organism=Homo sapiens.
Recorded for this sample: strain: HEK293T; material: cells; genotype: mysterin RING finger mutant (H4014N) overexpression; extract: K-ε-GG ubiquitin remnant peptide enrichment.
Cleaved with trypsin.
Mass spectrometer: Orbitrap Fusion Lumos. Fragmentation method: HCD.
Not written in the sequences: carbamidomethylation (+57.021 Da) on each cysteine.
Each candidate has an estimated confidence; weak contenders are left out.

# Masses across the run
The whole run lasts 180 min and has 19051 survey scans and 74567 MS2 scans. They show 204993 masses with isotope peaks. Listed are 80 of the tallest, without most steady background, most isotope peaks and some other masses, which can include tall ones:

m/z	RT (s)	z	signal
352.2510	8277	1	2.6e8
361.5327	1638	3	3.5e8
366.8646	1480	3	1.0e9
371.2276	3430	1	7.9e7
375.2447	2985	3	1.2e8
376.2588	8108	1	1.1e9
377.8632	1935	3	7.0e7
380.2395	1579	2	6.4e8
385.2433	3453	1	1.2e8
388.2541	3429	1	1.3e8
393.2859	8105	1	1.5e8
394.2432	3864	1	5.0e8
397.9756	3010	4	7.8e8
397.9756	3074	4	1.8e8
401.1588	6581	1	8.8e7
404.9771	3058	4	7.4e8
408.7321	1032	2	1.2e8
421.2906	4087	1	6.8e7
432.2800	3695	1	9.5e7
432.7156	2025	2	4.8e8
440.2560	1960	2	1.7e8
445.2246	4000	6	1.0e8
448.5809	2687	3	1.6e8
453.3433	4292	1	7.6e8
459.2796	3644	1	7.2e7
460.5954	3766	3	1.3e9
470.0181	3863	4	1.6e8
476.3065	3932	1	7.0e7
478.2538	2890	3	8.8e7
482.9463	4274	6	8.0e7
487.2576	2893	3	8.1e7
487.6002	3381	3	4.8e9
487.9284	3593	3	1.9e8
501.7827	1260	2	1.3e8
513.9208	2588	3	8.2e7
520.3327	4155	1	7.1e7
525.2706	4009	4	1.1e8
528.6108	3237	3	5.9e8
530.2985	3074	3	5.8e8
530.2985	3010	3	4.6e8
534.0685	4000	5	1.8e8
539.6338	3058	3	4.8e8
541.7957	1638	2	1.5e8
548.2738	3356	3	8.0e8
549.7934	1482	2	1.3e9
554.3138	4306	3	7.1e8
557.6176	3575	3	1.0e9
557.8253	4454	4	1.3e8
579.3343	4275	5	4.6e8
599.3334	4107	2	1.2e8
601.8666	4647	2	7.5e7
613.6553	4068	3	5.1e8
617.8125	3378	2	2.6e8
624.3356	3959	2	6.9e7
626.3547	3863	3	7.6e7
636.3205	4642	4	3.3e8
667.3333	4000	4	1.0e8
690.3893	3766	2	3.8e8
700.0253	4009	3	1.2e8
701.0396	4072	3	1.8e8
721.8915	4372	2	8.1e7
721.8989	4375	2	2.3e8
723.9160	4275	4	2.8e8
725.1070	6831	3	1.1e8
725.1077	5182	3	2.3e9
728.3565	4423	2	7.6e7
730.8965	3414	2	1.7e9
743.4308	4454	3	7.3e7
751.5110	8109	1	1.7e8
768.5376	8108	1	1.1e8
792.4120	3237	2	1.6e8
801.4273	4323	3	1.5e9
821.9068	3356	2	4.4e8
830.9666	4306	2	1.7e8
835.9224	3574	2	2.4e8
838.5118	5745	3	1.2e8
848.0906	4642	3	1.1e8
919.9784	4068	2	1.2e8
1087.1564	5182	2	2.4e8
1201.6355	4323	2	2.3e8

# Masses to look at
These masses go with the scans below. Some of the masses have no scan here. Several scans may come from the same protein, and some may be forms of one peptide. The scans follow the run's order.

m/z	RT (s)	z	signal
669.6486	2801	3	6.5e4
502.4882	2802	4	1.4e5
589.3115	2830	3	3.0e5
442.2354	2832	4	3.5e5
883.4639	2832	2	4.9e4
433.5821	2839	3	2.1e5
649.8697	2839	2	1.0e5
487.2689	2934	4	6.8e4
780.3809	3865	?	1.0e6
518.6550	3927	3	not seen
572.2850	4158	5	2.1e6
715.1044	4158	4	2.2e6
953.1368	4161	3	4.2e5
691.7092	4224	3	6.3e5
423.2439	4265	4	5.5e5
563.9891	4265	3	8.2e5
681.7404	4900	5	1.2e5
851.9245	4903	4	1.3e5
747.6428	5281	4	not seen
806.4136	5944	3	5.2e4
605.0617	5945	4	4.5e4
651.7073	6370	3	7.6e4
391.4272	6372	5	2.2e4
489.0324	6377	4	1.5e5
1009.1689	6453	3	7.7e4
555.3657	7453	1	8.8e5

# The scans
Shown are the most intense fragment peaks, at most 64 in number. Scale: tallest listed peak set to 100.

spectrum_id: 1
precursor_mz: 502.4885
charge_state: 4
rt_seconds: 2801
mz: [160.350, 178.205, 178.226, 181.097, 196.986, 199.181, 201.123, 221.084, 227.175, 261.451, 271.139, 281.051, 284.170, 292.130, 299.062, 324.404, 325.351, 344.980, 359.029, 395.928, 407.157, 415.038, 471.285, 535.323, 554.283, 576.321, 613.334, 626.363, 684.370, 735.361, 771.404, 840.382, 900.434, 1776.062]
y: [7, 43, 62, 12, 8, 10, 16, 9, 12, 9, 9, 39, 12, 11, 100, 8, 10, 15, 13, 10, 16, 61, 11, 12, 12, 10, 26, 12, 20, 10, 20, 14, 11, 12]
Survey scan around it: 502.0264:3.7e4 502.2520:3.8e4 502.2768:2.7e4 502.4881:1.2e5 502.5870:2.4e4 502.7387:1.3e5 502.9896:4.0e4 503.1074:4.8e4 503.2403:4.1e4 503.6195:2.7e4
Fragment matches: 284.170 = y2 | 613.334 = y5 | 684.370 = y6 | 771.404 = y7 | 900.434 = y8 | 292.130 = b2 | 407.157 = b3
Proposed peptides:
  YQDIEK(+114.04)ESESASELHK (90%)
From: Chromodomain-helicase-DNA-binding protein 1-like (CHD1L, Q86WJ1)

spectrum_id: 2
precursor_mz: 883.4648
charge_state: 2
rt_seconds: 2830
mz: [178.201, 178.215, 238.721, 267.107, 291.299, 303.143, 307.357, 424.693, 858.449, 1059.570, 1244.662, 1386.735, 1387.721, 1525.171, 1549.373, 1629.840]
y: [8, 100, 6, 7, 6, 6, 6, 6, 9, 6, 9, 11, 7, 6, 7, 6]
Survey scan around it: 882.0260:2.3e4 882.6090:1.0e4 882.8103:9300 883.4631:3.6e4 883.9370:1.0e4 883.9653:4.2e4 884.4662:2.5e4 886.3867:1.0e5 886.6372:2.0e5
Fragment matches: 858.449 = y6 | 1244.662 = y10 | 1386.735 = y12 | 267.107 = b2
Proposed peptides:
  EHIAASVSIPSEK(+114.04)QR (90%)
From: Large proline-rich protein BAG6 (BAG6, P46379)

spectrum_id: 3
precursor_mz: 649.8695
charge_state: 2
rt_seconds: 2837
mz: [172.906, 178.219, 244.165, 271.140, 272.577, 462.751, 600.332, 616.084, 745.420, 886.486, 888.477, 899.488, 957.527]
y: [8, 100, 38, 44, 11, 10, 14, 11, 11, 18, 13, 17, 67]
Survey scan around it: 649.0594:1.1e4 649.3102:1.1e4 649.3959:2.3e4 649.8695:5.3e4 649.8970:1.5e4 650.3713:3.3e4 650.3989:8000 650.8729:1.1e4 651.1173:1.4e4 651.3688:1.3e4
Fragment matches: 244.165 = y2 | 886.486 = y8 | 957.527 = y9 | 600.332 = y10++ | 462.751 = b8-H2O++
Proposed peptides:
  VK(+114.04)AEVATELPK (90%)
From: Chromodomain-helicase-DNA-binding protein 1-like (CHD1L, Q86WJ1)

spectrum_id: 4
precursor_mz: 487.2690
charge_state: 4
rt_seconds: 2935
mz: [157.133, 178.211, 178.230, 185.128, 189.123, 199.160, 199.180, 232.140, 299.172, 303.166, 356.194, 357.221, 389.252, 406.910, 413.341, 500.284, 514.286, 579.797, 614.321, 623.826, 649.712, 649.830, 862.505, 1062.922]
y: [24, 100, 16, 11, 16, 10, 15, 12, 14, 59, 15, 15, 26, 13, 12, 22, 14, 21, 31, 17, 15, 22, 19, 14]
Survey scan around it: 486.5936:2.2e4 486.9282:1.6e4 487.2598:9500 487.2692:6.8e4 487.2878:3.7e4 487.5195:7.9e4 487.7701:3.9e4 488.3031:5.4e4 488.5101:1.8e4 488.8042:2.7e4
Fragment matches: 389.252 = y2 | 514.286 = b9++ | 579.797 = b10++ | 500.284 = y3-NH3 | 614.321 = b11-H2O++ | 649.830 = b12-H2O++
Proposed peptides:
  KTEVVIYHGMSALQK(+114.04)K (30%)
  KTEVVIYHGMSALQKK(+114.04) (20%)
The fragments leave the site open.
From: Chromodomain-helicase-DNA-binding protein 1-like (CHD1L, Q86WJ1), if the peptide is right

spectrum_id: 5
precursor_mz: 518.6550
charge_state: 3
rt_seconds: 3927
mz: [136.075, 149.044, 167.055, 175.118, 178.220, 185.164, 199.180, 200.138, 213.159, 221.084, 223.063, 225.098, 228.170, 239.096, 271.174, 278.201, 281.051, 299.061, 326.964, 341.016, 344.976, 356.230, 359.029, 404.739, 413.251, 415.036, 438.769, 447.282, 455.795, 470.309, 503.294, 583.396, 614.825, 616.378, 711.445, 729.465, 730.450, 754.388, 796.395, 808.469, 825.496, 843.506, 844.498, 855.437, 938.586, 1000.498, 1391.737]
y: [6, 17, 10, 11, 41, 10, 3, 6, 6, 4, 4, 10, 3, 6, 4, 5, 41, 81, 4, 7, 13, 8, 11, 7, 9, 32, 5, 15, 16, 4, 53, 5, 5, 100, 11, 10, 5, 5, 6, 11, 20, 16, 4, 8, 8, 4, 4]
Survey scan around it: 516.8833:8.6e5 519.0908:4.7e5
Fragment matches: 175.118 = y1 | 503.294 = y4 | 616.378 = y5 | 729.465 = y6 | 843.506 = y7 | 470.309 = b3 | 583.396 = b4 | 711.445 = b5 | 356.230 = b5++ | 825.496 = b6 | 413.251 = b6++ | 938.586 = b7 | 271.174 = y2-NH3 | 808.469 = b6-NH3 | 404.739 = b6-NH3++ | 228.170 = int(VK)
Proposed peptides:
  K(+114.04)VKLQNILSQLR (50%)
  KVK(+114.04)LQNILSQLR (50%)
The fragments leave the site open.
From: Chromodomain-helicase-DNA-binding protein 1-like (CHD1L, Q86WJ1)

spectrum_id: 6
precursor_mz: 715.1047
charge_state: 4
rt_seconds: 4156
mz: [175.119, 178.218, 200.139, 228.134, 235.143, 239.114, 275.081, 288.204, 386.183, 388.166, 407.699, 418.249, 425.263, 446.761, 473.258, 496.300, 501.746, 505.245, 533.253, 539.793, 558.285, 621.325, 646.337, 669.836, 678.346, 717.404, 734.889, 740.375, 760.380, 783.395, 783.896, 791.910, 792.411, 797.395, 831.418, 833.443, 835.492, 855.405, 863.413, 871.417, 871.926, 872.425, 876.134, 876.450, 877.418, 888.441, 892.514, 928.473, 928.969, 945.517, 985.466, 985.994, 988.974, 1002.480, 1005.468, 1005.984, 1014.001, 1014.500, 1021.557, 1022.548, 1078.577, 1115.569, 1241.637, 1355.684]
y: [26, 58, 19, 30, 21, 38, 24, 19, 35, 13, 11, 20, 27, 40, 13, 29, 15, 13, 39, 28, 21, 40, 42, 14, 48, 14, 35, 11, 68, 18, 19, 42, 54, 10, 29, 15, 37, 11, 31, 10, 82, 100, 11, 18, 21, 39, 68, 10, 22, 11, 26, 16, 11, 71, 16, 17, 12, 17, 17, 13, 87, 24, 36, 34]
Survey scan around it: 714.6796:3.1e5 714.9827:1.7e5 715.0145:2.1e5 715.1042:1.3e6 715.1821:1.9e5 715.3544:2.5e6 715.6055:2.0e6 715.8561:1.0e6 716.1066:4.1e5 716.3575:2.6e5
Fragment matches: 175.119 = y1 | 288.204 = y2 | 425.263 = y3 | 496.300 = y4 | 835.492 = y6 | 418.249 = y6++ | 892.514 = y7 | 446.761 = y7++ | 1021.557 = y8 | 1078.577 = y9 | 539.793 = y9++ | 1241.637 = y10 | 621.325 = y10++ | 1355.684 = y11 | 678.346 = y11++ | 734.889 = y12++ | 791.910 = y13++ | 871.926 = y14++ | 928.473 = y15++ | 1014.001 = y17++ | 239.114 = b2 | 386.183 = b3 | 533.253 = b4 | 646.337 = b5 | 760.380 = b6 | 831.418 = b7 | 888.441 = b8 | 1002.480 = b9 | 501.746 = b9++ | 1115.569 = b10 | 558.285 = b10++ | 669.836 = y11-NH3++ | 783.395 = y13-NH3++ | 863.413 = y14-NH3++ | 407.699 = b7-NH3++ | 871.417 = b8-NH3 | 200.139 = int(LN-CO) | 228.134 = int(LN) | 275.081 = int(CN) | 388.166 = int(NLC) | 505.245 = int(NLNY) | 783.896 = y13-NH3++ iso1 | 792.411 = y13++ iso1 | 872.425 = y14++ iso1 | 928.969 = y15++ iso1 | 1014.500 = y17++ iso1
Proposed peptides:
  THFFLNAGNLCNLNYGEGPK(+114.04)AHIR (99%)
From: Sorting and assembly machinery component 50 homolog (SAMM50, Q9Y512)

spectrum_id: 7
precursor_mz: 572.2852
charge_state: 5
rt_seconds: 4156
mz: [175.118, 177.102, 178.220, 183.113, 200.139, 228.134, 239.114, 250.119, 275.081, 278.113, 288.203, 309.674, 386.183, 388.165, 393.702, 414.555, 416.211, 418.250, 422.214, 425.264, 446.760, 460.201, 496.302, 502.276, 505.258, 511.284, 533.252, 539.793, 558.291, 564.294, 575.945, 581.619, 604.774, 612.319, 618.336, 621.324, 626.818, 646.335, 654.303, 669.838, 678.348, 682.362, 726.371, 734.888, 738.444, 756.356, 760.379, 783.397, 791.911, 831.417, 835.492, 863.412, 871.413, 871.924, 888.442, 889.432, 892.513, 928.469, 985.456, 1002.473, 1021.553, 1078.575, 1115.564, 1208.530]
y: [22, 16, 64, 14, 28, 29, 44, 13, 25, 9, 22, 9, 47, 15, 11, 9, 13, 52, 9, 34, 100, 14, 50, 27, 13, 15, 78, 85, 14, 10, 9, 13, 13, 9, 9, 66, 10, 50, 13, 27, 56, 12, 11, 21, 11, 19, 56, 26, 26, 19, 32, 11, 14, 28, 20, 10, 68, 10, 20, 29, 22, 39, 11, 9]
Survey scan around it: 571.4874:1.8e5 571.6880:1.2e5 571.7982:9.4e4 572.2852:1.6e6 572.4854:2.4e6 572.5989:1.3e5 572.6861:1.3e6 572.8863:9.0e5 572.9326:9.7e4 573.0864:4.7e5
Same neutral mass as scan 6, in a different charge state and at about the same time. Recurring here: that scan's y9, y9++, y10++, y11++, y12++, y13++, y14++ and y15++.
Fragment matches: 175.118 = y1 | 288.203 = y2 | 425.264 = y3 | 496.302 = y4 | 738.444 = y5 | 835.492 = y6 | 418.250 = y6++ | 892.513 = y7 | 446.760 = y7++ | 1021.553 = y8 | 511.284 = y8++ | 1078.575 = y9 | 539.793 = y9++ | 621.324 = y10++ | 414.555 = y10+++ | 678.348 = y11++ | 734.888 = y12++ | 791.911 = y13++ | 871.924 = y14++ | 581.619 = y14+++ | 928.469 = y15++ | 239.114 = b2 | 386.183 = b3 | 533.252 = b4 | 646.335 = b5 | 760.379 = b6 | 831.417 = b7 | 416.211 = b7++ | 888.442 = b8 | 1002.473 = b9 | 1115.564 = b10 | 558.291 = b10++ | 502.276 = y8-H2O++ | 612.319 = y10-H2O++ | 669.838 = y11-NH3++ | 726.371 = y12-NH3++ | 783.397 = y13-NH3++ | 863.412 = y14-NH3++ | 871.413 = b8-NH3 | 985.456 = b9-NH3 | 505.258 = a4 | 200.139 = int(LN-CO) | 228.134 = int(LN) | 250.119 = int(NY-CO) | 275.081 = int(CN) | 278.113 = int(NY) | 388.165 = int(NLC)
Proposed peptides:
  THFFLNAGNLCNLNYGEGPK(+114.04)AHIR (99%)
From: Sorting and assembly machinery component 50 homolog (SAMM50, Q9Y512)

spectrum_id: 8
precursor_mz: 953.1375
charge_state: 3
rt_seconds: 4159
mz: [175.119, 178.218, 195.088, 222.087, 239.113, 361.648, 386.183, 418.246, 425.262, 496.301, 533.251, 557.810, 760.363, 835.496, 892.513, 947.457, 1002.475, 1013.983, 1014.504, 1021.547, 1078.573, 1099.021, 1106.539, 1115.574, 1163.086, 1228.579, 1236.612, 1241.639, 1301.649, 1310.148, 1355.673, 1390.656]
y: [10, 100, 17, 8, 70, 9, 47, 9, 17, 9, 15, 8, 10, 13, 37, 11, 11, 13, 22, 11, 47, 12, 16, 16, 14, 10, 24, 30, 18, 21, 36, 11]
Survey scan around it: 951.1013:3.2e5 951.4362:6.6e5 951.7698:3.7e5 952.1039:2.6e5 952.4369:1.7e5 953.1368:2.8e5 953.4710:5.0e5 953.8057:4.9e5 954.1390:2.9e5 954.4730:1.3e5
The same neutral mass as scan 6, at another charge and at about the same time. The peaks in common include that scan's y6, y6++, y7, y8, y9, y10, y11 and y17++.
Fragment matches: 175.119 = y1 | 425.262 = y3 | 496.301 = y4 | 835.496 = y6 | 418.246 = y6++ | 892.513 = y7 | 1021.547 = y8 | 1078.573 = y9 | 1241.639 = y10 | 1355.673 = y11 | 1013.983 = y17++ | 1106.539 = y19++ | 1163.086 = y20++ | 1236.612 = y21++ | 1310.148 = y22++ | 239.113 = b2 | 386.183 = b3 | 533.251 = b4 | 1002.475 = b9 | 1115.574 = b10 | 1301.649 = y22-NH3++ | 947.457 = p-NH3+++
Proposed peptides:
  THFFLNAGNLCNLNYGEGPK(+114.04)AHIR (99%)
From: Sorting and assembly machinery component 50 homolog (SAMM50, Q9Y512)

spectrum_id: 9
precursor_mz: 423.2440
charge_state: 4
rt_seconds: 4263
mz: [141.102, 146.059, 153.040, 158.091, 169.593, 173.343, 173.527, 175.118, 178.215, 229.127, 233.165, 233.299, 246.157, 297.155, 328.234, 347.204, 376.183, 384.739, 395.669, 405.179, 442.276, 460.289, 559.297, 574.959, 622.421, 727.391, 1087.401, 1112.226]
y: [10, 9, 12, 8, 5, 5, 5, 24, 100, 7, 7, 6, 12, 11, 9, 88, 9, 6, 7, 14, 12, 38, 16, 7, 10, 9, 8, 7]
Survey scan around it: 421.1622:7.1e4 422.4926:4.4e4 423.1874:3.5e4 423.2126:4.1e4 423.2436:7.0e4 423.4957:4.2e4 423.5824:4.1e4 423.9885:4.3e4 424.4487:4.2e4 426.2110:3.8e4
Fragment matches: 175.118 = y1 | 246.157 = y2 | 347.204 = y3 | 460.289 = y4 | 727.391 = b5 | 559.297 = b8++ | 158.091 = y1-NH3 | 229.127 = y2-NH3 | 442.276 = y4-H2O | 328.234 = a2
Proposed peptides:
  K(+114.04)IEEIKDFLLTAR (65%)
  KIEEIK(+114.04)DFLLTAR (30%)
The fragments leave the site open.
From: Large ribosomal subunit protein eL38 (RPL38, P63173)

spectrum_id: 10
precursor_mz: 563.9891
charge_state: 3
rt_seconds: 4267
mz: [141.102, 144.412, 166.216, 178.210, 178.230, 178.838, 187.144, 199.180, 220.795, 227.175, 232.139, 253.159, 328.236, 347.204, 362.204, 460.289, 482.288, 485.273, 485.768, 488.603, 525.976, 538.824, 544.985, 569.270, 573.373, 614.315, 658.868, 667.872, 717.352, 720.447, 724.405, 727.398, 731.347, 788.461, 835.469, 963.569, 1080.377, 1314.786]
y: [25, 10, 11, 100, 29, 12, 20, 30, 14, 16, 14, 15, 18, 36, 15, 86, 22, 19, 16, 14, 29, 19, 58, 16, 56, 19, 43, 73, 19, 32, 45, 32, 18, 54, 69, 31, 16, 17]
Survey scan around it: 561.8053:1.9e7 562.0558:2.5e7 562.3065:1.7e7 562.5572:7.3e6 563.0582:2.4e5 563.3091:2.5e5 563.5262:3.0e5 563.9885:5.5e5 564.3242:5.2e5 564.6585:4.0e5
Fragment matches: 347.204 = y3 | 460.289 = y4 | 573.373 = y5 | 720.447 = y6 | 835.469 = y7 | 963.569 = y8 | 482.288 = y8++ | 538.824 = y9++ | 667.872 = y11++ | 724.405 = y12++ | 485.273 = b3 | 614.315 = b4 | 727.398 = b5 | 485.768 = b7++ | 658.868 = y11-H2O++ | 328.236 = a2 | 199.180 = int(LL-CO) | 227.175 = int(LL)
Proposed peptides:
  K(+114.04)IEEIKDFLLTAR (99%)
From: Large ribosomal subunit protein eL38 (RPL38, P63173)

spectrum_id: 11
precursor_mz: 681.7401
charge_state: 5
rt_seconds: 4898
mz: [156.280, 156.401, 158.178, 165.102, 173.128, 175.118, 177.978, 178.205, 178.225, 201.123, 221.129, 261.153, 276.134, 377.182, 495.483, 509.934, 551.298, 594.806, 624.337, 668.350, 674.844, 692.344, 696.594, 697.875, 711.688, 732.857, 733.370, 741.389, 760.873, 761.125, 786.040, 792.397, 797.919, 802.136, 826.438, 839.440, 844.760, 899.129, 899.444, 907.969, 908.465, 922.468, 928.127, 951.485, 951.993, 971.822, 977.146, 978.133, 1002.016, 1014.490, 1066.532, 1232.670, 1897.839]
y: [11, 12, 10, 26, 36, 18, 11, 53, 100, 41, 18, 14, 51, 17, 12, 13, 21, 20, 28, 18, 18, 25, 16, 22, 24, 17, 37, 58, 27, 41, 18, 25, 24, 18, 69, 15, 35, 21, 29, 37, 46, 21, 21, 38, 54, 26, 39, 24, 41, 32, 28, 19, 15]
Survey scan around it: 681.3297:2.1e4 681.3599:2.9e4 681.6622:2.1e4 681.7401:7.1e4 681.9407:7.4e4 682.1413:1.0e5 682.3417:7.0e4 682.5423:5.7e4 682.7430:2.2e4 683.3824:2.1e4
Fragment matches: 175.118 = y1 | 624.337 = y10++ | 697.875 = y11++ | 741.389 = y12++ | 797.919 = y13++ | 826.438 = y14++ | 551.298 = y14+++ | 907.969 = y15++ | 951.485 = y16++ | 1002.016 = y17++ | 668.350 = y17+++ | 1066.532 = y18++ | 844.760 = y21+++ | 899.129 = y22+++ | 928.127 = y23+++ | 977.146 = y24+++ | 201.123 = b2 | 899.444 = y15-NH3++ | 692.344 = b6-H2O | 173.128 = a2 | 276.134 = int(FQ) | 377.182 = int(TFQ) | 908.465 = y15++ iso1 | 951.993 = y16++ iso1
Proposed peptides:
  VTFQFSYGTK(+114.04)ETSYGLSFFKPRPGNFER (99%)
From: Sorting and assembly machinery component 50 homolog (SAMM50, Q9Y512)

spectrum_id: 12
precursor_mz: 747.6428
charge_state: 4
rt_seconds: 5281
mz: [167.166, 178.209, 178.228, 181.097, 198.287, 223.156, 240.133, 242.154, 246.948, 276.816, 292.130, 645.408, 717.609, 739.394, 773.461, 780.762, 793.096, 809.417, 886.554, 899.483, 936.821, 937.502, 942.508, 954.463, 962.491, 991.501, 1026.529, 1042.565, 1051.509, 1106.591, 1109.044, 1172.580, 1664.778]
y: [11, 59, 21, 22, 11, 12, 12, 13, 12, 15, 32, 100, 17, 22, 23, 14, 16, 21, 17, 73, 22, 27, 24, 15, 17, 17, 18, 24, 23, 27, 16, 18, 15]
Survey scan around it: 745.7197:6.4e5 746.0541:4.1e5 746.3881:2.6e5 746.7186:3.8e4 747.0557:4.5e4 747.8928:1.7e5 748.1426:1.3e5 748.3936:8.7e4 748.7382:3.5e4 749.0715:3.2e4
Fragment matches: 645.408 = y5 | 886.554 = y7 | 899.483 = y22+++ | 292.130 = b2 | 1051.509 = b17++
Proposed peptides:
  YQDIEKESESASELHK(+114.04)LLQPFLLR (45%)
  YQDIEK(+114.04)ESESASELHKLLQPFLLR (15%)
The fragments leave the site open.
From: Chromodomain-helicase-DNA-binding protein 1-like (CHD1L, Q86WJ1), if the peptide is right

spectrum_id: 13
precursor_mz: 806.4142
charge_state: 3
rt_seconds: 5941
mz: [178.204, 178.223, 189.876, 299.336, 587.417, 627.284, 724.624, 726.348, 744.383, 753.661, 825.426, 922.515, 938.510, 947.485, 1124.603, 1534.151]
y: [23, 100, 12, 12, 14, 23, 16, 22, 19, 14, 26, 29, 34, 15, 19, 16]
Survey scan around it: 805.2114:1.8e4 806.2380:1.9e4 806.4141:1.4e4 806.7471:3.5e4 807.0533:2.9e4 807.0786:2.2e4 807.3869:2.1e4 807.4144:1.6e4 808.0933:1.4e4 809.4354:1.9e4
Fragment matches: 627.284 = y5 | 726.348 = y6 | 825.426 = y7 | 938.510 = y8 | 1124.603 = y10
Proposed peptides:
  DASFLK(+114.04)SFPWSVLVVDEAHR (90%)
From: Chromodomain-helicase-DNA-binding protein 1-like (CHD1L, Q86WJ1)

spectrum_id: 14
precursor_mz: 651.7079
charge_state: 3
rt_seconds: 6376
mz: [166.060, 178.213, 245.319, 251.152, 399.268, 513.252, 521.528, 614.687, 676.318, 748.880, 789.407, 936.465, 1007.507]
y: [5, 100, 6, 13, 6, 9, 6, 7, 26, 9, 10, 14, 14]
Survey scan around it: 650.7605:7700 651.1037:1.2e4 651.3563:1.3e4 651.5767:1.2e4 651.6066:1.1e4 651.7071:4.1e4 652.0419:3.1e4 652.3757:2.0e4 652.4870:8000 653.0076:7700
Fragment matches: 513.252 = y5 | 676.318 = y6 | 789.407 = y7 | 936.465 = y8 | 1007.507 = y9 | 251.152 = b2
Proposed peptides:
  LHLLDKLLAFLYSGGHR (90%)
From: Chromodomain-helicase-DNA-binding protein 1-like (CHD1L, Q86WJ1)

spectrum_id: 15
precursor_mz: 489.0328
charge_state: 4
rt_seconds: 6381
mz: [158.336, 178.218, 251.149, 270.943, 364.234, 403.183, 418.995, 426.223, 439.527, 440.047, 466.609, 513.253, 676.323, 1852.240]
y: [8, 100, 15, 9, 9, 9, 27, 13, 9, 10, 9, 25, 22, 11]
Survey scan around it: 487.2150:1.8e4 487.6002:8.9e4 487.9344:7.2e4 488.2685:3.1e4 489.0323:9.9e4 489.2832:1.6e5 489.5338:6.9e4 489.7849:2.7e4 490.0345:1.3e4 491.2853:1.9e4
The same neutral mass as scan 14, at another charge and at about the same time. Recurring here: scan 14's b2, y5 and y6.
Fragment matches: 426.223 = y4 | 513.253 = y5 | 676.323 = y6 | 251.149 = b2 | 364.234 = b3
Proposed peptides:
  LHLLDKLLAFLYSGGHR (90%)
From: Chromodomain-helicase-DNA-binding protein 1-like (CHD1L, Q86WJ1)

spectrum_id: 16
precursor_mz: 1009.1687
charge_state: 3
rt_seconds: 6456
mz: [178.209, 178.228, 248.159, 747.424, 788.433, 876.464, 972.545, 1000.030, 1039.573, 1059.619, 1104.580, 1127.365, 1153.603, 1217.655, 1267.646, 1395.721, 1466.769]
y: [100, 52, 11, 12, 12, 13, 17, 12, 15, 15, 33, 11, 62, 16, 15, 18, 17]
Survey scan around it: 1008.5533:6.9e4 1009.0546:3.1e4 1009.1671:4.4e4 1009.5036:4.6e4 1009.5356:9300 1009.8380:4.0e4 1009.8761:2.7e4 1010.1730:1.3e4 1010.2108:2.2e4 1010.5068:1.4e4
Fragment matches: 248.159 = y2 | 747.424 = y7 | 876.464 = y8 | 1104.580 = y10 | 1217.655 = y11 | 788.433 = b6 | 972.545 = b8
Proposed peptides:
  FGLDK(+114.04)LLASEGSTMDEIDLESILGETK (90%)
From: Chromodomain-helicase-DNA-binding protein 1-like (CHD1L, Q86WJ1)

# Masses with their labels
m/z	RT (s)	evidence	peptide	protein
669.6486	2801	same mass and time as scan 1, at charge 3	YQDIEK(+114.04)ESESASELHK	CHD1L
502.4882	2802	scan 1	YQDIEK(+114.04)ESESASELHK	CHD1L
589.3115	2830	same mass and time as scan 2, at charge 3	EHIAASVSIPSEK(+114.04)QR	BAG6
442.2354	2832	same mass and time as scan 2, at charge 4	EHIAASVSIPSEK(+114.04)QR	BAG6
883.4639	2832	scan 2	EHIAASVSIPSEK(+114.04)QR	BAG6
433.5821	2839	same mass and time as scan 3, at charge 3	VK(+114.04)AEVATELPK	CHD1L
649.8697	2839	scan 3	VK(+114.04)AEVATELPK	CHD1L
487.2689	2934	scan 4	KTEVVIYHGMSALQK(+114.04)K (only a guess)	CHD1L, if the peptide is right
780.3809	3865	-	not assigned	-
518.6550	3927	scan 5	K(+114.04)VKLQNILSQLR (site uncertain)	CHD1L
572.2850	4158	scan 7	THFFLNAGNLCNLNYGEGPK(+114.04)AHIR	SAMM50
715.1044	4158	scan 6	THFFLNAGNLCNLNYGEGPK(+114.04)AHIR	SAMM50
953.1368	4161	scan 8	THFFLNAGNLCNLNYGEGPK(+114.04)AHIR	SAMM50
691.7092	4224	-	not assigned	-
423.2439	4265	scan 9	K(+114.04)IEEIKDFLLTAR (site uncertain)	RPL38
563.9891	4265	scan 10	K(+114.04)IEEIKDFLLTAR	RPL38
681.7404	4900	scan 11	VTFQFSYGTK(+114.04)ETSYGLSFFKPRPGNFER	SAMM50
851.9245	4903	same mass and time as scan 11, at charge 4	VTFQFSYGTK(+114.04)ETSYGLSFFKPRPGNFER	SAMM50
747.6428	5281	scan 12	YQDIEKESESASELHK(+114.04)LLQPFLLR (only a guess)	CHD1L, if the peptide is right
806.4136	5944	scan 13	DASFLK(+114.04)SFPWSVLVVDEAHR	CHD1L
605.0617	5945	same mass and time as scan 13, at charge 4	DASFLK(+114.04)SFPWSVLVVDEAHR	CHD1L
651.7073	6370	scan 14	LHLLDKLLAFLYSGGHR	CHD1L
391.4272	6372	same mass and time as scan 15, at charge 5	LHLLDKLLAFLYSGGHR	CHD1L
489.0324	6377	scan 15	LHLLDKLLAFLYSGGHR	CHD1L
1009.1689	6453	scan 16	FGLDK(+114.04)LLASEGSTMDEIDLESILGETK	CHD1L
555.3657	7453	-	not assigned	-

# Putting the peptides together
- Scans 1, 3, 5, 13, 14, 15 and 16: 6 peptides of Chromodomain-helicase-DNA-binding protein 1-like (CHD1L, Q86WJ1). These scans cover residues 159-178, 237-252, 262-272, 308-319, 349-365 and 520-546 of its 897 residues. Scans 4 and 12 may belong here too.
- Scans 6, 7, 8 and 11: 2 peptides of Sorting and assembly machinery component 50 homolog (SAMM50, Q9Y512). These scans cover residues 159-186 and 393-416 of its 469 residues.